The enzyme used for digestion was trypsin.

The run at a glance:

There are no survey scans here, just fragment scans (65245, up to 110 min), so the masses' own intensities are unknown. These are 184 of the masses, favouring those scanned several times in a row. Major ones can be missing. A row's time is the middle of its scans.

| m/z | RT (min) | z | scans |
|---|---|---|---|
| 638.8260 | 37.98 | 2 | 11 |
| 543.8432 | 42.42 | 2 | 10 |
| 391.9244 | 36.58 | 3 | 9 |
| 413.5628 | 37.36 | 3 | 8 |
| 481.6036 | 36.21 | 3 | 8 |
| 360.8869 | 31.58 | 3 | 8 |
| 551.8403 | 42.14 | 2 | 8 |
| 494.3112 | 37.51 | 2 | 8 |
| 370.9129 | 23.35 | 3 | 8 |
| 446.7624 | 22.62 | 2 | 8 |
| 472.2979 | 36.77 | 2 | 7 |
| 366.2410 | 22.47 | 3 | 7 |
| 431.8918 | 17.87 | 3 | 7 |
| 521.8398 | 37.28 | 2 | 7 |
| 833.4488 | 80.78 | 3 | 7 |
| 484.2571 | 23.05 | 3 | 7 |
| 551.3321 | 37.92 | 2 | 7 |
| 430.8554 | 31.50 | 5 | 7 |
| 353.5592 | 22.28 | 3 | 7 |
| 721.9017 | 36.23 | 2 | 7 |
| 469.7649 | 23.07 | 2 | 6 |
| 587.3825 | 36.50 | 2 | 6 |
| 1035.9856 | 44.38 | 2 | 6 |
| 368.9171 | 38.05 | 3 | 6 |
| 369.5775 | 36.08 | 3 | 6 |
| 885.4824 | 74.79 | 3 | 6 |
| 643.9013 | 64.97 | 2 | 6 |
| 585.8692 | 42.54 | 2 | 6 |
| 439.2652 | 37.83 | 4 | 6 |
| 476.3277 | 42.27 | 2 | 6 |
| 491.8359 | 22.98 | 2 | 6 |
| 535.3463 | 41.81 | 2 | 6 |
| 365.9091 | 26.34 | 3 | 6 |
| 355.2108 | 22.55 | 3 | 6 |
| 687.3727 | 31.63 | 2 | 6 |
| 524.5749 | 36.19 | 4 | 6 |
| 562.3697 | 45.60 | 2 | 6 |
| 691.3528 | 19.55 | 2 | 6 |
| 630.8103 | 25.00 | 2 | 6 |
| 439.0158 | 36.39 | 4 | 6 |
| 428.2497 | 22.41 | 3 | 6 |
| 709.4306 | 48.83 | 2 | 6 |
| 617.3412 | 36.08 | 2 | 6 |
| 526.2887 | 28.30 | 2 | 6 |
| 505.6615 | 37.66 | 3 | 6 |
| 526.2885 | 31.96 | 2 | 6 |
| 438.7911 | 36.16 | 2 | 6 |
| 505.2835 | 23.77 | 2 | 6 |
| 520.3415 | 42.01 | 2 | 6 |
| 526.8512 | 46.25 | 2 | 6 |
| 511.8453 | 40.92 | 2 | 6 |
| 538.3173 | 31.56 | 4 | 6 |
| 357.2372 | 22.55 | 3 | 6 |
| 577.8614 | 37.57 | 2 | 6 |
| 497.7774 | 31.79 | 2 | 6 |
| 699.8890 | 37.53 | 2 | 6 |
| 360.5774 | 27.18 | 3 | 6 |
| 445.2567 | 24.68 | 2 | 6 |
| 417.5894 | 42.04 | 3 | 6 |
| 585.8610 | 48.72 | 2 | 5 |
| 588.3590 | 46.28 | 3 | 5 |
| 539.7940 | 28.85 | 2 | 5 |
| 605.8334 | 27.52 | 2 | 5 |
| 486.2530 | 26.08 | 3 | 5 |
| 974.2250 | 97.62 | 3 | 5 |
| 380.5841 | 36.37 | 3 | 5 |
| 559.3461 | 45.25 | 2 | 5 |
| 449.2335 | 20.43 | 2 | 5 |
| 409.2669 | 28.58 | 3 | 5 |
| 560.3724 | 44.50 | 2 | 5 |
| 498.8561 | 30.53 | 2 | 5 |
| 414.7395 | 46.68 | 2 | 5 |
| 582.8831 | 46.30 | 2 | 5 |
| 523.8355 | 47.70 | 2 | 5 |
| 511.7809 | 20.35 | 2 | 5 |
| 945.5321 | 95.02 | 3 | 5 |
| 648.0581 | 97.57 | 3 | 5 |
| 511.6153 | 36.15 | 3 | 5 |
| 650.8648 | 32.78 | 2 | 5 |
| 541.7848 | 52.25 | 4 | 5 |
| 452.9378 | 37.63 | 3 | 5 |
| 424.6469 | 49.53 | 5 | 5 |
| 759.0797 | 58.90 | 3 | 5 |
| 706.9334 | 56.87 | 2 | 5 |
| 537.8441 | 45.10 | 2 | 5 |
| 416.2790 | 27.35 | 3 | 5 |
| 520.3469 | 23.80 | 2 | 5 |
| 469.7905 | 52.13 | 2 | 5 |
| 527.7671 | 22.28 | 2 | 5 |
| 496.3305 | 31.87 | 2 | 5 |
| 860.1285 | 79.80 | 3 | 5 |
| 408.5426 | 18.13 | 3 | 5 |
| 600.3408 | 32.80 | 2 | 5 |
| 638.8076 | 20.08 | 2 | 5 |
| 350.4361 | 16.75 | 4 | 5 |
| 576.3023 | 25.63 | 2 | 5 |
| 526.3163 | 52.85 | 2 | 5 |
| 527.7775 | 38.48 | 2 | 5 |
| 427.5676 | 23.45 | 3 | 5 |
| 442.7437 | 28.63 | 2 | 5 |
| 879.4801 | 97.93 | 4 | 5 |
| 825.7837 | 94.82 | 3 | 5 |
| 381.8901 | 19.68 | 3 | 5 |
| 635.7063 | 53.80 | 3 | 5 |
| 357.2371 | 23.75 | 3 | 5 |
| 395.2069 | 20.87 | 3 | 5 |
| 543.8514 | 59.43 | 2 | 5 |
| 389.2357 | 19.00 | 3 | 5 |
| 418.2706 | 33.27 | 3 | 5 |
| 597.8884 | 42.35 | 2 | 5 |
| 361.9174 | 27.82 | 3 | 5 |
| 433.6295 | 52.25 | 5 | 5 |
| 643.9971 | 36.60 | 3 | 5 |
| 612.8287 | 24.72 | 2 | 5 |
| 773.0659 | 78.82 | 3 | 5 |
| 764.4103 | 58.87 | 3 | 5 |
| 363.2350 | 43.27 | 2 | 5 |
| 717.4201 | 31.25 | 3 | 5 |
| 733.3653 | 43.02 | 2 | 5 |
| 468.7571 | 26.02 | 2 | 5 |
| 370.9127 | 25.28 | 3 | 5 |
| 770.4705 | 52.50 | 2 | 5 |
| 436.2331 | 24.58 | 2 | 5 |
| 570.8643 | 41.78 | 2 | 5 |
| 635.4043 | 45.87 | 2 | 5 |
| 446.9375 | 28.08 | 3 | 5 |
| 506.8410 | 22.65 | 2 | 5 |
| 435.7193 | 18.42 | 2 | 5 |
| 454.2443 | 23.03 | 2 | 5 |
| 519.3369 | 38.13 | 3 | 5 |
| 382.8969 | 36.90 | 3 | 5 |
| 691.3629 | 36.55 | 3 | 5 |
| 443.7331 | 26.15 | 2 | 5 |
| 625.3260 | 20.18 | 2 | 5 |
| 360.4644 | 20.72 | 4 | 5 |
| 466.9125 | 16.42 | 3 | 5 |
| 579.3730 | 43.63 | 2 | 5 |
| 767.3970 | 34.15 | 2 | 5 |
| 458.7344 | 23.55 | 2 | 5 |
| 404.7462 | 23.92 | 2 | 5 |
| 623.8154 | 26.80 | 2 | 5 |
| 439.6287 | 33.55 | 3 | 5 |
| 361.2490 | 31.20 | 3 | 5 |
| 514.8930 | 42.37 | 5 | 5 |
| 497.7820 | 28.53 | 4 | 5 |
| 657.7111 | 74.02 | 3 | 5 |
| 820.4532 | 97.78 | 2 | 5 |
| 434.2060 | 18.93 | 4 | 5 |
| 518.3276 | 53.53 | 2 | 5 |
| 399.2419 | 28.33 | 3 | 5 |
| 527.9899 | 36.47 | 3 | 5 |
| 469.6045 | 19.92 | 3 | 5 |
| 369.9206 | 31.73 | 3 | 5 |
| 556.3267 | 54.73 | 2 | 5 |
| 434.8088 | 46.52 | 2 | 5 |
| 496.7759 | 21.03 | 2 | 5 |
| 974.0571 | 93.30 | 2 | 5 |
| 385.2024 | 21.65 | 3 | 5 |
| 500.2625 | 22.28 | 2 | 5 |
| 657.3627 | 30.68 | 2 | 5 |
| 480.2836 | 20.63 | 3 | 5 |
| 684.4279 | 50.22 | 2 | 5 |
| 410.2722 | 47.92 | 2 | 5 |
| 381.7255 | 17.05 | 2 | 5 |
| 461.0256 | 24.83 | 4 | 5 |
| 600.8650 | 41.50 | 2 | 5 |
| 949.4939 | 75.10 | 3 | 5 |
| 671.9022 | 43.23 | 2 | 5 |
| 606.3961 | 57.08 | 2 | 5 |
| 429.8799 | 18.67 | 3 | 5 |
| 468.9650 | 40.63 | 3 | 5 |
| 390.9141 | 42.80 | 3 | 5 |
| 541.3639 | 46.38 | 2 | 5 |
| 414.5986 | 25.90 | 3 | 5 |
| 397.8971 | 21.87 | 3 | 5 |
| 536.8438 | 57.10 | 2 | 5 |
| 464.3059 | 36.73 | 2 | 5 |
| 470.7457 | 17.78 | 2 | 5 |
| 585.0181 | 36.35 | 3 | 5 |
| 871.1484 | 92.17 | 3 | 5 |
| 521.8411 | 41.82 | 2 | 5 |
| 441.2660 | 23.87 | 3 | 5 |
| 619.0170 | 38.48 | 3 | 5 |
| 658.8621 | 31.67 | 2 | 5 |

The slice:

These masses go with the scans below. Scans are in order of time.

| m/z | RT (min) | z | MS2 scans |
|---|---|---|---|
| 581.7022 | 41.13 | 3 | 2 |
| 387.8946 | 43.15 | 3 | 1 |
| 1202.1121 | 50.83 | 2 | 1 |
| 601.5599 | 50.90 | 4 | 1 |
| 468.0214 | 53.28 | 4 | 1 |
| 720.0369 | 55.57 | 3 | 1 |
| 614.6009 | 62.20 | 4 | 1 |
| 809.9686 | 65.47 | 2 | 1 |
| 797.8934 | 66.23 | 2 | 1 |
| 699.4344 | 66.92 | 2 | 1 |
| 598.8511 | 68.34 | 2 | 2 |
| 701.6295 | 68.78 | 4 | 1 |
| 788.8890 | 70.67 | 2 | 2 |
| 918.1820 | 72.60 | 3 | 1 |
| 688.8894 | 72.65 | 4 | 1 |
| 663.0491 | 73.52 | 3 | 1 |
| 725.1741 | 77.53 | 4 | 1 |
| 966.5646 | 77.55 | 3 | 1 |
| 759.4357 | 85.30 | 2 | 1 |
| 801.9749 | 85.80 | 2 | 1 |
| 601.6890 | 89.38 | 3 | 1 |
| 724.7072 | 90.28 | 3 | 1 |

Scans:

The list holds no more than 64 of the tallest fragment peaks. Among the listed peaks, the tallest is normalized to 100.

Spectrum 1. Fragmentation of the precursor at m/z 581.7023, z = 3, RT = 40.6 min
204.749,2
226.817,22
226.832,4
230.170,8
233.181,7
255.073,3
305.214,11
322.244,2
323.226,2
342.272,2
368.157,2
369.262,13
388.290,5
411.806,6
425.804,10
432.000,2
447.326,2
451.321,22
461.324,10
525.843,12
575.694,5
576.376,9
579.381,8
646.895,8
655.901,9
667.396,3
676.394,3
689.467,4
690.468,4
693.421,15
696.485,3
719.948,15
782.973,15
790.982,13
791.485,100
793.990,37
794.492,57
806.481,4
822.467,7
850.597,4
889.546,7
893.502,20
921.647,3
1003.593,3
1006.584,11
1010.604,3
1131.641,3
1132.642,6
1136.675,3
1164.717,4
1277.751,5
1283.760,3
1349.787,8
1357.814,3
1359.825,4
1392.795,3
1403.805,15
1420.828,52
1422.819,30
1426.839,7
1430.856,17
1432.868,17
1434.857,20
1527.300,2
Suggested sequence: [TMTpro]-K[TMTpro]IAENQK[TMTpro]
Probability: 99%
Assignments: [(451.321, "y1"), (579.381, "y2"), (693.421, "y3"), (822.467, "y4"), (893.502, "y5"), (1006.584, "y6"), (369.262, "b1 2+"), (850.597, "b2"), (425.804, "b2 2+"), (921.647, "b3"), (461.324, "b3 2+"), (525.843, "b4 2+"), (1164.717, "b5"), (646.895, "b6 2+"), (676.394, "y3-NH3"), (575.694, "precursor-H2O 3+"), (305.214, "cleaved tag")]

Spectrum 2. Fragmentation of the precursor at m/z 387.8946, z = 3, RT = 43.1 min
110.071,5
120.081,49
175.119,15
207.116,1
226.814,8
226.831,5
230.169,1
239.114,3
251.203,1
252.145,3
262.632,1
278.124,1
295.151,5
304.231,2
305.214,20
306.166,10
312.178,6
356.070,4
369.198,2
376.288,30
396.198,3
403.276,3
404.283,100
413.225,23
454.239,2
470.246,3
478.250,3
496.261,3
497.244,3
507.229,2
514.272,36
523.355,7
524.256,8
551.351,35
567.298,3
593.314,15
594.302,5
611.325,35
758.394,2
Suggested sequence: [TMTpro]-VFPTTHR
Probability: 99%
Assignments: [(175.119, "y1"), (312.178, "y2"), (413.225, "y3"), (207.116, "y3 2+"), (514.272, "y4"), (611.325, "y5"), (306.166, "y5 2+"), (758.394, "y6"), (404.283, "b1"), (551.351, "b2"), (295.151, "y2-NH3"), (396.198, "y3-NH3"), (496.261, "y4-H2O"), (497.244, "y4-NH3"), (593.314, "y5-H2O"), (594.302, "y5-NH3"), (376.288, "a1"), (523.355, "a2"), (239.114, "TH internal"), (110.071, "immonium H"), (120.081, "immonium F"), (305.214, "cleaved tag")]

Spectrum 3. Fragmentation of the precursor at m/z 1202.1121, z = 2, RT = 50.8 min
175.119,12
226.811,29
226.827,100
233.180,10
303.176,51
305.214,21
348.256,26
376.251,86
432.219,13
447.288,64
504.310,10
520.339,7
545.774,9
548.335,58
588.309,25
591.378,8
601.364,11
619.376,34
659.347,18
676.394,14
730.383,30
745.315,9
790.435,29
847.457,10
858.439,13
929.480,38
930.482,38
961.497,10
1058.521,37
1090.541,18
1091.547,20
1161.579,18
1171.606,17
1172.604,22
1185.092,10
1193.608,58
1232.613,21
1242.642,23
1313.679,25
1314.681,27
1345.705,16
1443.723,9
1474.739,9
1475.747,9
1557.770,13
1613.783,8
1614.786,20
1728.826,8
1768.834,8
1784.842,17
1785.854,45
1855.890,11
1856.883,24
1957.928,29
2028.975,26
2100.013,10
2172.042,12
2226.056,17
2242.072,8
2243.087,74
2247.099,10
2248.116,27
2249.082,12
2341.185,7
Suggested sequence: [TMTpro]-AATAGNGNEAAIEAQAAGVEQR
Probability: 99%
Assignments: [(175.119, "y1"), (303.176, "y2"), (432.219, "y3"), (588.309, "y5"), (659.347, "y6"), (730.383, "y7"), (858.439, "y8"), (929.480, "y9"), (1058.521, "y10"), (1171.606, "y11"), (1242.642, "y12"), (1313.679, "y13"), (1613.783, "y16"), (1784.842, "y18"), (1855.890, "y19"), (376.251, "b1"), (447.288, "b2"), (548.335, "b3"), (619.376, "b4"), (676.394, "b5"), (790.435, "b6"), (847.457, "b7"), (961.497, "b8"), (1090.541, "b9"), (1161.579, "b10"), (1232.613, "b11"), (1345.705, "b12"), (1474.739, "b13"), (601.364, "b4-H2O"), (348.256, "a1"), (520.339, "a3"), (591.378, "a4"), (1193.608, "precursor-NH3 2+"), (305.214, "cleaved tag"), (930.482, "y9 13C"), (1091.547, "b9 13C"), (1172.604, "y11 13C"), (1314.681, "y13 13C"), (1475.747, "b13 13C")]

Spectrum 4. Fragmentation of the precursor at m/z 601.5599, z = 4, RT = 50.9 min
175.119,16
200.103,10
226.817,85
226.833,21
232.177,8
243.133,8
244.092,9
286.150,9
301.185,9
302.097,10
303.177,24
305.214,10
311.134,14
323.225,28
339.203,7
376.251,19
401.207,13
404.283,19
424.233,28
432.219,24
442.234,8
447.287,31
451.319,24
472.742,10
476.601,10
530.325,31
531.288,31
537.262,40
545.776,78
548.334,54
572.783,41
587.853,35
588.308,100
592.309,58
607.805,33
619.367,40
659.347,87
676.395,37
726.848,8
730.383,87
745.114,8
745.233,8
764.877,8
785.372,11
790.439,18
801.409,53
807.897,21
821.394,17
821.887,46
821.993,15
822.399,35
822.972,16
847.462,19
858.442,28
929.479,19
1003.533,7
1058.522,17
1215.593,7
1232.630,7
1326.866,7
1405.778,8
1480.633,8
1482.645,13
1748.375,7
The same neutral mass as scan 3, at another charge and at about the same time. Shared peaks include scan 3's y2, y3, y5, y6, y7, y8, y9 and y10.
Suggested sequence: [TMTpro]-AATAGNGNEAAIEAQAAGVEQR
Probability: 99%
Assignments: [(175.119, "y1"), (303.177, "y2"), (432.219, "y3"), (531.288, "y4"), (588.308, "y5"), (659.347, "y6"), (730.383, "y7"), (858.442, "y8"), (929.479, "y9"), (1058.522, "y10"), (376.251, "b1"), (447.287, "b2"), (548.334, "b3"), (619.367, "b4"), (676.395, "b5"), (790.439, "b6"), (847.462, "b7"), (1232.630, "b11"), (286.150, "y2-NH3"), (530.325, "b3-H2O"), (1215.593, "b11-NH3"), (200.103, "AQ internal"), (243.133, "IE internal"), (244.092, "NE internal"), (305.214, "cleaved tag")]

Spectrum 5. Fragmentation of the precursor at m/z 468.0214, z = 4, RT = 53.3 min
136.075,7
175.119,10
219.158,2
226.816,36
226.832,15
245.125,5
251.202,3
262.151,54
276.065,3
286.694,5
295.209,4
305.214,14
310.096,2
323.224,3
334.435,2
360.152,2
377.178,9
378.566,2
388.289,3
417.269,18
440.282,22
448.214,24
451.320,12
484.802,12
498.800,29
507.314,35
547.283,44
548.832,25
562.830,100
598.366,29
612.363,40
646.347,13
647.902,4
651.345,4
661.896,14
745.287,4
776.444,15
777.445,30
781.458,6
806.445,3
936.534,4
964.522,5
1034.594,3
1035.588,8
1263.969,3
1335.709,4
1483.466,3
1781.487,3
Suggested sequence: K[TMTpro]RPFYQVVVADSR
Probability: 70%
Alternative assignments: [TMTpro]-KRPFYQVVVADSR, probability 30%
Localization is not certain.
Assignments (first sequence): [(175.119, "y1"), (262.151, "y2"), (377.178, "y3"), (448.214, "y4"), (547.283, "y5"), (646.347, "y6"), (295.209, "b2 2+"), (417.269, "b4 2+"), (498.800, "b5 2+"), (562.830, "b6 2+"), (612.363, "b7 2+"), (661.896, "b8 2+"), (245.125, "y2-NH3"), (360.152, "y3-NH3"), (286.694, "b2-NH3 2+"), (136.075, "immonium Y"), (305.214, "cleaved tag")]

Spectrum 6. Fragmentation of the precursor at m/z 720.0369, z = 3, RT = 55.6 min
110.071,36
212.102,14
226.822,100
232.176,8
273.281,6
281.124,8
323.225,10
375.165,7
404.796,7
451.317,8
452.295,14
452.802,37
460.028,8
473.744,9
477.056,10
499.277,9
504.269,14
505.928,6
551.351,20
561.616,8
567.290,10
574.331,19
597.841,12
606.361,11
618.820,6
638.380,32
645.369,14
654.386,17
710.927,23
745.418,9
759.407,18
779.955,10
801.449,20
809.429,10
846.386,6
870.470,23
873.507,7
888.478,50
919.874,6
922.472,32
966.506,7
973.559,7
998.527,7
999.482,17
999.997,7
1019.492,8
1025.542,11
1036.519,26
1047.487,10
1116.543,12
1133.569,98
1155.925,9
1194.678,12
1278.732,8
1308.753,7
Suggested sequence: [TMTpro]-FVSYSHPNYNATGGAIR
Probability: 99%
Assignments: [(574.331, "y6"), (645.369, "y7"), (759.407, "y8"), (922.472, "y9"), (1036.519, "y10"), (1133.569, "y11"), (567.290, "y11 2+"), (551.351, "b2"), (638.380, "b3"), (801.449, "b4"), (888.478, "b5"), (1025.542, "b6"), (618.820, "b8 2+"), (1019.492, "y10-NH3"), (1116.543, "y11-NH3"), (870.470, "b5-H2O"), (504.269, "b6-H2O 2+"), (212.102, "PN internal"), (375.165, "PNY internal"), (110.071, "immonium H")]

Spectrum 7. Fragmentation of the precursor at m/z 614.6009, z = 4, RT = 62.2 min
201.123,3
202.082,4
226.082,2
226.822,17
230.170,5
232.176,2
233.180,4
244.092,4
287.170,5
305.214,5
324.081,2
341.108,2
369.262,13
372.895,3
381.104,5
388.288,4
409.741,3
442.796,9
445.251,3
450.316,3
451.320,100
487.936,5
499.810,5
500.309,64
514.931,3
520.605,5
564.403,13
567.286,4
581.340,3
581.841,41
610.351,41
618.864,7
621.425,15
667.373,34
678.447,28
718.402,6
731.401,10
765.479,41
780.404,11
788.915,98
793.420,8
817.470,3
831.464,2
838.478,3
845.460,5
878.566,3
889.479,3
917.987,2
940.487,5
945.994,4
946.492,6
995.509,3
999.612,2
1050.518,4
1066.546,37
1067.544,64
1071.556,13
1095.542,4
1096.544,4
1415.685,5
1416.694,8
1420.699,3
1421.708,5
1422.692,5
Suggested sequence: [TMTpro]-K[TMTpro]FDYGNQDISGGIK[TMTpro] as its M+1 isotope
Probability: 99%
Assignments: [(451.320, "y1"), (564.403, "y2"), (621.425, "y3"), (678.447, "y4"), (765.479, "y5"), (878.566, "y6"), (369.262, "b1 2+"), (442.796, "b2 2+"), (999.612, "b3"), (500.309, "b3 2+"), (581.841, "b4 2+"), (610.351, "b5 2+"), (667.373, "b6 2+"), (731.401, "b7 2+"), (788.915, "b8 2+"), (845.460, "b9 2+"), (945.994, "b12 2+"), (780.404, "b8-NH3 2+"), (201.123, "IS internal"), (202.082, "SGG internal"), (244.092, "QD internal"), (305.214, "cleaved tag"), (946.492, "b12 2+ 13C")]

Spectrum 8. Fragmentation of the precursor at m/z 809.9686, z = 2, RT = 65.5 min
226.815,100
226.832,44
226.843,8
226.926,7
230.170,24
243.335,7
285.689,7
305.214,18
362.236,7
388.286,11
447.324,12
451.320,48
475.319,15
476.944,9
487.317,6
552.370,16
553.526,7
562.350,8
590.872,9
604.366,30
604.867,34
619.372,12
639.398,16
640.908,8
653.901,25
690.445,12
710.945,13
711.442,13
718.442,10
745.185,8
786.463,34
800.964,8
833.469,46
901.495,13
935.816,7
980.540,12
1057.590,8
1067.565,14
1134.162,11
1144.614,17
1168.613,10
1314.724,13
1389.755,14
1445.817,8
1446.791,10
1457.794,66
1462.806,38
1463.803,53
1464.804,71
Suggested sequence: [TMTpro]-GLSGVDFSTK[TMTpro]
Probability: 99%
Assignments: [(451.320, "y1"), (552.370, "y2"), (639.398, "y3"), (786.463, "y4"), (901.495, "y5"), (1057.590, "y7"), (1144.614, "y8"), (362.236, "b1"), (475.319, "b2"), (562.350, "b3"), (619.372, "b4"), (718.442, "b5"), (833.469, "b6"), (980.540, "b7"), (1067.565, "b8"), (1168.613, "b9"), (447.324, "a2"), (690.445, "a5"), (800.964, "precursor-H2O 2+"), (305.214, "cleaved tag")]

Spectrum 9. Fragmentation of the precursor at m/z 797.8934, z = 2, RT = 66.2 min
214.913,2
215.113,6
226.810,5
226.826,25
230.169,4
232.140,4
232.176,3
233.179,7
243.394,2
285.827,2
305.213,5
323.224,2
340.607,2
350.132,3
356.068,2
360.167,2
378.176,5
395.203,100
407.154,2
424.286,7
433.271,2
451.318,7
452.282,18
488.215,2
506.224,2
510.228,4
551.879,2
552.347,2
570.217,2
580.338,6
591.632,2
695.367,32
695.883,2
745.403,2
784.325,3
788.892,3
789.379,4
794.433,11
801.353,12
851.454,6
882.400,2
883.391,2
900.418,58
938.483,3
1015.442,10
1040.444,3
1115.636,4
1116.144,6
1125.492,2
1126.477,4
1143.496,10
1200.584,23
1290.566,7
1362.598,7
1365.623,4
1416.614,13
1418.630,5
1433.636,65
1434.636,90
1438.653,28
Suggested sequence: [TMTpro]-FQDVGSFDYGR
Probability: 99%
Assignments: [(232.140, "y2"), (395.203, "y3"), (510.228, "y4"), (801.353, "y7"), (900.418, "y8"), (1015.442, "y9"), (1143.496, "y10"), (452.282, "b1"), (580.338, "b2"), (695.367, "b3"), (794.433, "b4"), (851.454, "b5"), (938.483, "b6"), (1200.584, "b8"), (215.113, "y2-NH3"), (378.176, "y3-NH3"), (784.325, "y7-NH3"), (882.400, "y8-H2O"), (883.391, "y8-NH3"), (1125.492, "y10-H2O"), (1126.477, "y10-NH3"), (424.286, "a1"), (552.347, "a2"), (788.892, "precursor-H2O 2+"), (789.379, "precursor-NH3 2+"), (350.132, "SFD internal"), (407.154, "GSFD internal"), (305.213, "cleaved tag")]

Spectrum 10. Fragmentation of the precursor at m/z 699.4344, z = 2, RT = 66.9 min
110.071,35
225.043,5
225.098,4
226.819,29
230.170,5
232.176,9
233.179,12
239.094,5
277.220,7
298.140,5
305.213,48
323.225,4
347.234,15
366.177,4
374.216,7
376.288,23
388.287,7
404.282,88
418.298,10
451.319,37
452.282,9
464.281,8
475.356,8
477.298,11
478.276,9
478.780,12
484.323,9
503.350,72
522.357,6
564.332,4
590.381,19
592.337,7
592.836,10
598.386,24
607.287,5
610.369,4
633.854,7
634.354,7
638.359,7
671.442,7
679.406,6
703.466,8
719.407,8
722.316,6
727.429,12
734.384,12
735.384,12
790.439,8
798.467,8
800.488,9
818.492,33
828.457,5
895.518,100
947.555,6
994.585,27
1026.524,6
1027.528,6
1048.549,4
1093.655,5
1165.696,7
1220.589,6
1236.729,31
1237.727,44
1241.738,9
Suggested sequence: [TMTpro]-VVPAEFK[TMTpro]
Probability: 99%
Assignments: [(451.319, "y1"), (598.386, "y2"), (727.429, "y3"), (798.467, "y4"), (895.518, "y5"), (994.585, "y6"), (404.282, "b1"), (503.350, "b2"), (671.442, "b4"), (800.488, "b5"), (947.555, "b6"), (376.288, "a1"), (475.356, "a2"), (298.140, "PAE internal"), (305.213, "cleaved tag")]

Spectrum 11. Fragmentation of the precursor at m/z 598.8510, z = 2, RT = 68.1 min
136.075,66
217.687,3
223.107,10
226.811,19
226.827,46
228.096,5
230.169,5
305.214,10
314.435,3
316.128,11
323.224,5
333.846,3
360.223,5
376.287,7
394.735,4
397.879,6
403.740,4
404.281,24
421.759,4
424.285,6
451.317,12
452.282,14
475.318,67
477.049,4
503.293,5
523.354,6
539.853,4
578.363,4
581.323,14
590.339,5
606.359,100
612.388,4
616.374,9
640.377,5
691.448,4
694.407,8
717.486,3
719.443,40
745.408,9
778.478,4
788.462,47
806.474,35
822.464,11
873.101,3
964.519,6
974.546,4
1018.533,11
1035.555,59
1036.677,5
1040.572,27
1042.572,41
Suggested sequence: [TMTpro]-FELQLSR
Probability: 90%
Assignments: [(503.293, "y4"), (616.374, "y5"), (745.408, "y6"), (452.282, "b1"), (581.323, "b2"), (694.407, "b3"), (822.464, "b4"), (424.285, "a1"), (590.339, "precursor-NH3 2+"), (305.214, "cleaved tag")]

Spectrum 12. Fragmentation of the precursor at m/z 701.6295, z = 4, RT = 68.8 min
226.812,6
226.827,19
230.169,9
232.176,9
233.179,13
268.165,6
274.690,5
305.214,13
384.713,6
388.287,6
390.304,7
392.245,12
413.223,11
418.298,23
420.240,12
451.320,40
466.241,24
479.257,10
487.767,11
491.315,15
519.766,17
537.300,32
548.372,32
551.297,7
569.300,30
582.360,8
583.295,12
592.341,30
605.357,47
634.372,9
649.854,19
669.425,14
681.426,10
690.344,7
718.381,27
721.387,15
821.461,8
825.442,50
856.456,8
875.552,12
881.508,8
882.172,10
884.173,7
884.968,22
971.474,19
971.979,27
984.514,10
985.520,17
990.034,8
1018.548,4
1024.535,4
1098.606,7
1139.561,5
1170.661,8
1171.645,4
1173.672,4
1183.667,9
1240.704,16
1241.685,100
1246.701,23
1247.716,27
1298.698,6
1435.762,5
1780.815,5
Suggested sequence: [TMTpro]-SVNYGPLGYIHN[Deamidated]GK[TMTpro]IDYQR
Probability: 99%
Assignments: [(466.241, "y3"), (1183.667, "y7"), (592.341, "y7 2+"), (1298.698, "y8"), (649.854, "y8 2+"), (1435.762, "y9"), (718.381, "y9 2+"), (479.257, "y9 3+"), (856.456, "y11 2+"), (884.968, "y12 2+"), (990.034, "y14 2+"), (1018.548, "y15 2+"), (392.245, "b1"), (491.315, "b2"), (605.357, "b3"), (825.442, "b5"), (268.165, "GPL internal"), (305.214, "cleaved tag")]

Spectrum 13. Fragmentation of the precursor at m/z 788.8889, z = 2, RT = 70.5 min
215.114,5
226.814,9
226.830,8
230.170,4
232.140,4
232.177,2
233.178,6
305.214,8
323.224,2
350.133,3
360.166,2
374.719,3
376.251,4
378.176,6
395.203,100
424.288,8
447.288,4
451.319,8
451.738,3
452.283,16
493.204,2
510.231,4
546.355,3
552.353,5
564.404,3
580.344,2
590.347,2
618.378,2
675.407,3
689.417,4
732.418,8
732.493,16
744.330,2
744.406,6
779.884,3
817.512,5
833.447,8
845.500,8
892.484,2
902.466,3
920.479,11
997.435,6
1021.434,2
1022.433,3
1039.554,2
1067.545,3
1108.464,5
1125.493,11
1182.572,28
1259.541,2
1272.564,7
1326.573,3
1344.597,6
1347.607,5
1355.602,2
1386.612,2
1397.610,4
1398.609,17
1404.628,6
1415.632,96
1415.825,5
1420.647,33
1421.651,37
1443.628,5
Relative to scan 9, the neutral mass is about 18.01 Da lighter. The peaks in common include scan 9's b1, b2, y2, y3 and y4. Shifted by that mass: that scan's b5 to 833.447, b6 to 920.479, b8 to 1182.572, y9 to 997.435, y10 to 1125.493.
Suggested sequence: [TMTpro]-FQD[Dehydrated]VGSFDYGR
Probability: 85%
Assignments: [(232.140, "y2"), (395.203, "y3"), (510.231, "y4"), (744.330, "y6"), (997.435, "y9"), (1125.493, "y10"), (452.283, "b1"), (580.344, "b2"), (833.447, "b5"), (920.479, "b6"), (1067.545, "b7"), (1182.572, "b8"), (215.114, "y2-NH3"), (378.176, "y3-NH3"), (493.204, "y4-NH3"), (1108.464, "y10-NH3"), (902.466, "b6-H2O"), (424.288, "a1"), (892.484, "a6"), (1039.554, "a7"), (779.884, "precursor-H2O 2+"), (350.133, "SFD internal"), (305.214, "cleaved tag")]

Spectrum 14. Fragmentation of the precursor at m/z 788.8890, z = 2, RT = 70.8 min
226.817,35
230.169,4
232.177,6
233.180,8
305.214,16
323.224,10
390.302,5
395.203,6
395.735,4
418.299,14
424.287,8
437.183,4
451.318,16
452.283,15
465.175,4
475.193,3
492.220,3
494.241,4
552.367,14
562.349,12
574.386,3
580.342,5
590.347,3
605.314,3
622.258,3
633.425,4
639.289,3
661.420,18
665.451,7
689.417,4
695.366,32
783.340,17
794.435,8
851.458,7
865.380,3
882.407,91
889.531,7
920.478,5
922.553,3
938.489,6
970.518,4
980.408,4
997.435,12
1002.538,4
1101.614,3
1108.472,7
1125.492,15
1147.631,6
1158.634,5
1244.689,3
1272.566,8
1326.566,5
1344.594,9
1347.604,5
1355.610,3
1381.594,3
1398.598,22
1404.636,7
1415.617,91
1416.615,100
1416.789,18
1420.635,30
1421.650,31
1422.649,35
Same precursor as scan 13 and at about the same time. A modification may sit on another residue here, which would move the fragments between the two sites. The peaks in common include scan 13's b1, b2, y3, y9 and y10.
Suggested sequence: [TMTpro]-FQDVGSFD[Dehydrated]YGR
Probability: 90%
Assignments: [(395.203, "y3"), (492.220, "y4"), (639.289, "y5"), (783.340, "y7"), (882.407, "y8"), (997.435, "y9"), (1125.492, "y10"), (452.283, "b1"), (580.342, "b2"), (695.366, "b3"), (794.435, "b4"), (851.458, "b5"), (938.489, "b6"), (475.193, "y4-NH3"), (622.258, "y5-NH3"), (865.380, "y8-NH3"), (980.408, "y9-NH3"), (1108.472, "y10-NH3"), (920.478, "b6-H2O"), (424.287, "a1"), (465.175, "FD[Dehydrated]YG internal"), (305.214, "cleaved tag")]

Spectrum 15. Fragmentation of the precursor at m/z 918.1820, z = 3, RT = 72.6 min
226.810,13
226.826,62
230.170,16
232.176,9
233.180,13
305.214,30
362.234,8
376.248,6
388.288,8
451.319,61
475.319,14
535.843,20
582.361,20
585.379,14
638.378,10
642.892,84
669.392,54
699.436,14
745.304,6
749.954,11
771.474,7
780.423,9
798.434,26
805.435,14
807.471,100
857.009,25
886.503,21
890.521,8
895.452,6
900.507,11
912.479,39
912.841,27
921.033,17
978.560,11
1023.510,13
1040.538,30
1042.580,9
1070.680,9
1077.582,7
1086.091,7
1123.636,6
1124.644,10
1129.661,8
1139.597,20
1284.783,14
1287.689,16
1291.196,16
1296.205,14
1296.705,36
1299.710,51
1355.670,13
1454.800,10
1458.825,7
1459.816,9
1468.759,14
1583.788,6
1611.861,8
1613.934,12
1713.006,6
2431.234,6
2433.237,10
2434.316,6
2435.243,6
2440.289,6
Suggested sequence: [TMTpro]-GLYK[TMTpro]VDLTDVQNESMK[TMTpro]
Probability: 99%
Assignments: [(451.319, "y1"), (582.361, "y2"), (669.392, "y3"), (798.434, "y4"), (912.479, "y5"), (1040.538, "y6"), (1139.597, "y7"), (1355.670, "y9"), (1468.759, "y10"), (1583.788, "y11"), (362.234, "b1"), (475.319, "b2"), (638.378, "b3"), (1070.680, "b4"), (535.843, "b4 2+"), (585.379, "b5 2+"), (1284.783, "b6"), (642.892, "b6 2+"), (699.436, "b7 2+"), (749.954, "b8 2+"), (1613.934, "b9"), (807.471, "b9 2+"), (1713.006, "b10"), (857.009, "b10 2+"), (921.033, "b11 2+"), (1042.580, "b13 2+"), (1086.091, "b14 2+"), (780.423, "y4-H2O"), (895.452, "y5-NH3"), (1023.510, "y6-NH3"), (1077.582, "b14-NH3 2+"), (305.214, "cleaved tag")]

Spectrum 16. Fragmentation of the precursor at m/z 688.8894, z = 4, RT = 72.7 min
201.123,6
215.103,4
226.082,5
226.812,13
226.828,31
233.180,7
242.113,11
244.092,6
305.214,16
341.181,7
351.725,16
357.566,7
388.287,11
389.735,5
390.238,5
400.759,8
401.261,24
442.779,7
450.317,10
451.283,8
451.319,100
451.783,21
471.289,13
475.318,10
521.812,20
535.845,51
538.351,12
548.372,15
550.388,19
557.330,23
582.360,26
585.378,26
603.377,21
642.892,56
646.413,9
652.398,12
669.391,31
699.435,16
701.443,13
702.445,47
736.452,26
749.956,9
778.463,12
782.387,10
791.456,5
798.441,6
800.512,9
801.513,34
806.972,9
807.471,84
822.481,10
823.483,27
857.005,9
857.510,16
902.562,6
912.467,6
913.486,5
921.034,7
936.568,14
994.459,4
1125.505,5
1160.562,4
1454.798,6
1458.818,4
The same neutral mass as scan 15, in a different charge state and at about the same time. Shared peaks include that scan's b9 2+, b10 2+, b11 2+, y1, y2, y3, y4 and y5.
Suggested sequence: [TMTpro]-GLYK[TMTpro]VDLTDVQNESMK[TMTpro]
Probability: 99%
Assignments: [(451.319, "y1"), (582.360, "y2"), (669.391, "y3"), (798.441, "y4"), (912.467, "y5"), (475.318, "b2"), (535.845, "b4 2+"), (585.378, "b5 2+"), (642.892, "b6 2+"), (699.435, "b7 2+"), (749.956, "b8 2+"), (807.471, "b9 2+"), (857.005, "b10 2+"), (921.034, "b11 2+"), (215.103, "VD internal"), (226.082, "NE-H2O internal"), (244.092, "NE internal"), (305.214, "cleaved tag"), (857.510, "b10 2+ 13C")]
Probable co-eluting peptide: [TMTpro]-GAGLVVTGTALSGEVK[TMTpro] (3+), giving y2 550.388, b4 603.377, b5 702.445, y4 736.452, b6 801.513, y5 823.483, b7 902.562, y6 936.568

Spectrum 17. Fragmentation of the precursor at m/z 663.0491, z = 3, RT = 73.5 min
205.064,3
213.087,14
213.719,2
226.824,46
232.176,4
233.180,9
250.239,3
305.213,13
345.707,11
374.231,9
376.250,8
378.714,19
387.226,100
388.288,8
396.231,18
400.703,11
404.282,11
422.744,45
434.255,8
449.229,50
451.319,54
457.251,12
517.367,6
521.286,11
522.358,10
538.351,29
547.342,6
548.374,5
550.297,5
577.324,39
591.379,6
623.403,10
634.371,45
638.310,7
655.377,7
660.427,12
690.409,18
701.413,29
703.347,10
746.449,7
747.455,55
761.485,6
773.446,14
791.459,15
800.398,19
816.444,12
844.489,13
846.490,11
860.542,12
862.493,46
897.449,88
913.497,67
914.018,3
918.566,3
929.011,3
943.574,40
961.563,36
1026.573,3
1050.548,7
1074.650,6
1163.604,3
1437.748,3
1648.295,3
Suggested sequence: [TMTpro]-ASNLTAVIPDYSK[TMTpro]
Probability: 99%
Assignments: [(451.319, "y1"), (538.351, "y2"), (701.413, "y3"), (816.444, "y4"), (913.497, "y5"), (457.251, "y5 2+"), (1026.573, "y6"), (376.250, "b1"), (577.324, "b3"), (690.409, "b4"), (791.459, "b5"), (862.493, "b6"), (961.563, "b7"), (1074.650, "b8"), (773.446, "b5-H2O"), (844.489, "b6-H2O"), (305.213, "cleaved tag")]

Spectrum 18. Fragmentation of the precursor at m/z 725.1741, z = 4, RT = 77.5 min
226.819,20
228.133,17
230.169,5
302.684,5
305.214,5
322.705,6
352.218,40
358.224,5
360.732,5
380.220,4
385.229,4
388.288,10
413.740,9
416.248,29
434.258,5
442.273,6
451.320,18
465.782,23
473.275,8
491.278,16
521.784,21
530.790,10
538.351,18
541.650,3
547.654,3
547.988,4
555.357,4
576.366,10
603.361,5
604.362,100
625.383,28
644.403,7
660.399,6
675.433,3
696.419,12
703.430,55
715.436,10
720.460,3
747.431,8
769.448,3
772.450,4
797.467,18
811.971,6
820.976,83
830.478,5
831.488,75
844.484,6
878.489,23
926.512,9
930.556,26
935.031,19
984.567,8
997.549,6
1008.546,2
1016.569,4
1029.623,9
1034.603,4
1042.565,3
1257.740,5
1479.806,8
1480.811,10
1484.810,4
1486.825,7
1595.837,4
Suggested sequence: [TMTpro]-EGIVQVVLDPNK[TMTpro]AETASSK[TMTpro]
Probability: 99%
Assignments: [(451.320, "y1"), (538.351, "y2"), (625.383, "y3"), (696.419, "y4"), (797.467, "y5"), (926.512, "y6"), (997.549, "y7"), (772.450, "y9 2+"), (820.976, "y10 2+"), (547.654, "y10 3+"), (878.489, "y11 2+"), (935.031, "y12 2+"), (984.567, "y13 2+"), (434.258, "b1"), (491.278, "b2"), (604.362, "b3"), (703.430, "b4"), (831.488, "b5"), (930.556, "b6"), (1029.623, "b7"), (1257.740, "b9"), (811.971, "y10-H2O 2+"), (576.366, "a3"), (675.433, "a4"), (228.133, "VQ internal"), (644.403, "PNK[TMTpro] internal"), (715.436, "PNK[TMTpro]A internal"), (747.431, "NK[TMTpro]AE internal"), (844.484, "PNK[TMTpro]AE internal"), (305.214, "cleaved tag"), (547.988, "y10 3+ 13C")]

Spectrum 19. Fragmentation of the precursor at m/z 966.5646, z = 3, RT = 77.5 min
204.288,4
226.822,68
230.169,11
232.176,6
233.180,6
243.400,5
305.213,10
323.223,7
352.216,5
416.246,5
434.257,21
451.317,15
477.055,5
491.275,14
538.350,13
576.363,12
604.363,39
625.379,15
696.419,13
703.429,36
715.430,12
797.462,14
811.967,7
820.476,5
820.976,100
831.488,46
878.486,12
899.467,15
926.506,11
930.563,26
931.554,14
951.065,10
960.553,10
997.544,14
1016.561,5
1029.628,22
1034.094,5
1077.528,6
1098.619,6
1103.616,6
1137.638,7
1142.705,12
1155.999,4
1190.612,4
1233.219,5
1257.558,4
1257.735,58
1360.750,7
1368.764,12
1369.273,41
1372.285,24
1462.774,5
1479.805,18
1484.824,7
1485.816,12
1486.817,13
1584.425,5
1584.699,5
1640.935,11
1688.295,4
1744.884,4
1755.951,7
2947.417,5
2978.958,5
Same neutral mass as scan 18, at another charge and at about the same time. The peaks in common include that scan's y2, y3, y4, y5, y6, y7, y10 2+ and y11 2+.
Suggested sequence: [TMTpro]-EGIVQVVLDPNK[TMTpro]AETASSK[TMTpro]
Probability: 99%
Assignments: [(451.317, "y1"), (538.350, "y2"), (625.379, "y3"), (696.419, "y4"), (797.462, "y5"), (926.506, "y6"), (997.544, "y7"), (715.430, "y8 2+"), (1640.935, "y10"), (820.976, "y10 2+"), (1755.951, "y11"), (878.486, "y11 2+"), (1034.094, "y14 2+"), (434.257, "b1"), (491.275, "b2"), (604.363, "b3"), (703.429, "b4"), (831.488, "b5"), (930.563, "b6"), (1029.628, "b7"), (1142.705, "b8"), (1257.735, "b9"), (951.065, "b12 2+"), (811.967, "y10-H2O 2+"), (576.363, "a3"), (960.553, "precursor-H2O 3+"), (305.213, "cleaved tag")]

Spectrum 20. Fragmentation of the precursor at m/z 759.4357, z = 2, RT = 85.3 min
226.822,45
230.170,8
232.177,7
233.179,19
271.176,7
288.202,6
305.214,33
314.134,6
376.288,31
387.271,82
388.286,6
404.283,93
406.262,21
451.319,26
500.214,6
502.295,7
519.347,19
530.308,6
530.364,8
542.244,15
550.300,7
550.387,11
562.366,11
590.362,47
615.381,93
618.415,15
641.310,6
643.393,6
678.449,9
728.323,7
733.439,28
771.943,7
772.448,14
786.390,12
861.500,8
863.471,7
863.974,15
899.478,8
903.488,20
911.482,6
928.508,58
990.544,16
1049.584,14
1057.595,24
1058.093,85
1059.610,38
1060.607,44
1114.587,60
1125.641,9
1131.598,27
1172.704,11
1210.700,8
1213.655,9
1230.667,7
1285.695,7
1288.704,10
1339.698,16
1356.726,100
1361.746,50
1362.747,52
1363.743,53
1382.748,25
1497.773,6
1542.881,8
Suggested sequence: [TMTpro]-VWPTDLDVLR
Probability: 99%
Assignments: [(288.202, "y2"), (387.271, "y3"), (502.295, "y4"), (615.381, "y5"), (928.508, "y8"), (1114.587, "y9"), (404.283, "b1"), (590.362, "b2"), (903.488, "b5"), (1131.598, "b7"), (1230.667, "b8"), (271.176, "y2-NH3"), (911.482, "y8-NH3"), (376.288, "a1"), (562.366, "a2"), (314.134, "PTD internal"), (500.214, "WPTD internal"), (542.244, "PTDLD internal"), (641.310, "PTDLDV internal"), (305.214, "cleaved tag")]

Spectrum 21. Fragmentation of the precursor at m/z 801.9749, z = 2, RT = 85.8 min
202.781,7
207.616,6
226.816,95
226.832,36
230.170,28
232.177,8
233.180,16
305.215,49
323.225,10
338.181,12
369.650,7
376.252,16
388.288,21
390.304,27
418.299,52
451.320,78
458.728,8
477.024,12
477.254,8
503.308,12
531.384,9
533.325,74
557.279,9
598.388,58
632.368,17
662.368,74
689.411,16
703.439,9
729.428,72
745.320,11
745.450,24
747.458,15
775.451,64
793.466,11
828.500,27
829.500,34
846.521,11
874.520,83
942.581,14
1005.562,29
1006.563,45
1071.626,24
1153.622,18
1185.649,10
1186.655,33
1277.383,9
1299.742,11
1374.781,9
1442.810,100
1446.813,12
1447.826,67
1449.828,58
Suggested sequence: [TMTpro]-IDEIVMFK[TMTpro]
Probability: 99%
Assignments: [(451.320, "y1"), (598.388, "y2"), (729.428, "y3"), (828.500, "y4"), (1185.649, "y7"), (418.299, "b1"), (533.325, "b2"), (662.368, "b3"), (775.451, "b4"), (874.520, "b5"), (1005.562, "b6"), (390.304, "a1"), (747.458, "a4"), (846.521, "a5"), (793.466, "precursor-NH3 2+"), (305.215, "cleaved tag")]

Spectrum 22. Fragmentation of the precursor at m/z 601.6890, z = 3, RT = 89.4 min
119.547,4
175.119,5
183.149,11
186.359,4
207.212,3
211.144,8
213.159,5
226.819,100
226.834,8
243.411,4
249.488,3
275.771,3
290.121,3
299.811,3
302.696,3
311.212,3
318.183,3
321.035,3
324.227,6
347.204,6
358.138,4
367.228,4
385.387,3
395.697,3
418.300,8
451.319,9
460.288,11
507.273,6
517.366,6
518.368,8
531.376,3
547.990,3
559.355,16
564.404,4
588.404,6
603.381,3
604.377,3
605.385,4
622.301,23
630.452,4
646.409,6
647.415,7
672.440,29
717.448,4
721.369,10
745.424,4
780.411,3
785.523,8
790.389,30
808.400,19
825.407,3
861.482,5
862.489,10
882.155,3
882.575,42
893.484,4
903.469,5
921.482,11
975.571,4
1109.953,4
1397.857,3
Suggested sequence: [TMTpro]-SN[Deamidated]DVSLPILVLTAR
Probability: 98%
Assignments: [(175.119, "y1"), (347.204, "y3"), (460.288, "y4"), (559.355, "y5"), (672.440, "y6"), (785.523, "y7"), (882.575, "y8"), (507.273, "b2"), (622.301, "b3"), (721.369, "b4"), (808.400, "b5"), (921.482, "b6"), (790.389, "b5-H2O"), (903.469, "b6-H2O"), (893.484, "a6"), (183.149, "LP-CO internal"), (211.144, "LP internal"), (213.159, "LV internal"), (324.227, "LPI internal")]

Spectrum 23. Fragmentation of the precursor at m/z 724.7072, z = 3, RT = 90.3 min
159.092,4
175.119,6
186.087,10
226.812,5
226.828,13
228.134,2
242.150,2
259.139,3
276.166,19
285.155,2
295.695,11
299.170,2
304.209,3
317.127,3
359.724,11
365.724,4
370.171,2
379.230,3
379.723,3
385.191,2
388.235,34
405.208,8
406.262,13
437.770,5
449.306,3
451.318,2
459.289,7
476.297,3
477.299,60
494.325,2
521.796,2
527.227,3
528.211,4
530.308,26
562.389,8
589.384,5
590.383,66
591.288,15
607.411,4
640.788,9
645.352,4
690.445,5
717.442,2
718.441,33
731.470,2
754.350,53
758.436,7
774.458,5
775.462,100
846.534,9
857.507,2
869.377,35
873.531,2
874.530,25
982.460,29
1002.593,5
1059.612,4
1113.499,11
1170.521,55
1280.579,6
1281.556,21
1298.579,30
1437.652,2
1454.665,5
Suggested sequence: [TMTpro]-TALQGVQGMLDYWETR
Probability: 99%
Assignments: [(175.119, "y1"), (276.166, "y2"), (405.208, "y3"), (591.288, "y4"), (754.350, "y5"), (869.377, "y6"), (982.460, "y7"), (1113.499, "y8"), (1170.521, "y9"), (1298.579, "y10"), (1454.665, "y12"), (406.262, "b1"), (477.299, "b2"), (590.383, "b3"), (718.441, "b4"), (775.462, "b5"), (874.530, "b6"), (1002.593, "b7"), (1059.612, "b8"), (259.139, "y2-NH3"), (1280.579, "y10-H2O"), (1281.556, "y10-NH3"), (640.788, "y10-H2O 2+"), (1437.652, "y12-NH3"), (459.289, "b2-H2O"), (758.436, "b5-NH3"), (857.507, "b6-NH3"), (449.306, "a2"), (562.389, "a3"), (690.445, "a4"), (846.534, "a6"), (186.087, "QG internal"), (228.134, "VQ internal"), (242.150, "LQ internal"), (285.155, "QGV internal"), (299.170, "LQG internal"), (317.127, "QGM internal"), (159.092, "immonium W")]

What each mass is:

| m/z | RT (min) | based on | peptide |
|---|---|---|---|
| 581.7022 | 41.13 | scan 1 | [TMTpro]-K[TMTpro]IAENQK[TMTpro] |
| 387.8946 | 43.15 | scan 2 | [TMTpro]-VFPTTHR |
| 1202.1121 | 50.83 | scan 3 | [TMTpro]-AATAGNGNEAAIEAQAAGVEQR |
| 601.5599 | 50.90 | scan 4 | [TMTpro]-AATAGNGNEAAIEAQAAGVEQR |
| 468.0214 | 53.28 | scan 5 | K[TMTpro]RPFYQVVVADSR (site uncertain) |
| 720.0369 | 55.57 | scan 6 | [TMTpro]-FVSYSHPNYNATGGAIR |
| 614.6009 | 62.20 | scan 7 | [TMTpro]-K[TMTpro]FDYGNQDISGGIK[TMTpro] as its M+1 isotope |
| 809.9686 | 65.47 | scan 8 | [TMTpro]-GLSGVDFSTK[TMTpro] |
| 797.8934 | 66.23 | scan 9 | [TMTpro]-FQDVGSFDYGR |
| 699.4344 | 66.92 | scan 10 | [TMTpro]-VVPAEFK[TMTpro] |
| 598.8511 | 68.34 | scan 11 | [TMTpro]-FELQLSR |
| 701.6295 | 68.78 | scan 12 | [TMTpro]-SVNYGPLGYIHN[Deamidated]GK[TMTpro]IDYQR |
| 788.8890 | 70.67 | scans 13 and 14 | [TMTpro]-FQDVGSFD[Dehydrated]YGR |
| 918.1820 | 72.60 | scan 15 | [TMTpro]-GLYK[TMTpro]VDLTDVQNESMK[TMTpro] |
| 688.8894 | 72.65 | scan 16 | [TMTpro]-GLYK[TMTpro]VDLTDVQNESMK[TMTpro] |
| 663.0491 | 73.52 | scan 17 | [TMTpro]-ASNLTAVIPDYSK[TMTpro] |
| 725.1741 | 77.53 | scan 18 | [TMTpro]-EGIVQVVLDPNK[TMTpro]AETASSK[TMTpro] |
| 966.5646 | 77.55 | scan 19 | [TMTpro]-EGIVQVVLDPNK[TMTpro]AETASSK[TMTpro] |
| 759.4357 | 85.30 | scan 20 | [TMTpro]-VWPTDLDVLR |
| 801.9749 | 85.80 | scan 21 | [TMTpro]-IDEIVMFK[TMTpro] |
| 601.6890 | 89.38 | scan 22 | [TMTpro]-SN[Deamidated]DVSLPILVLTAR |
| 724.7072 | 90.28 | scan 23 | [TMTpro]-TALQGVQGMLDYWETR |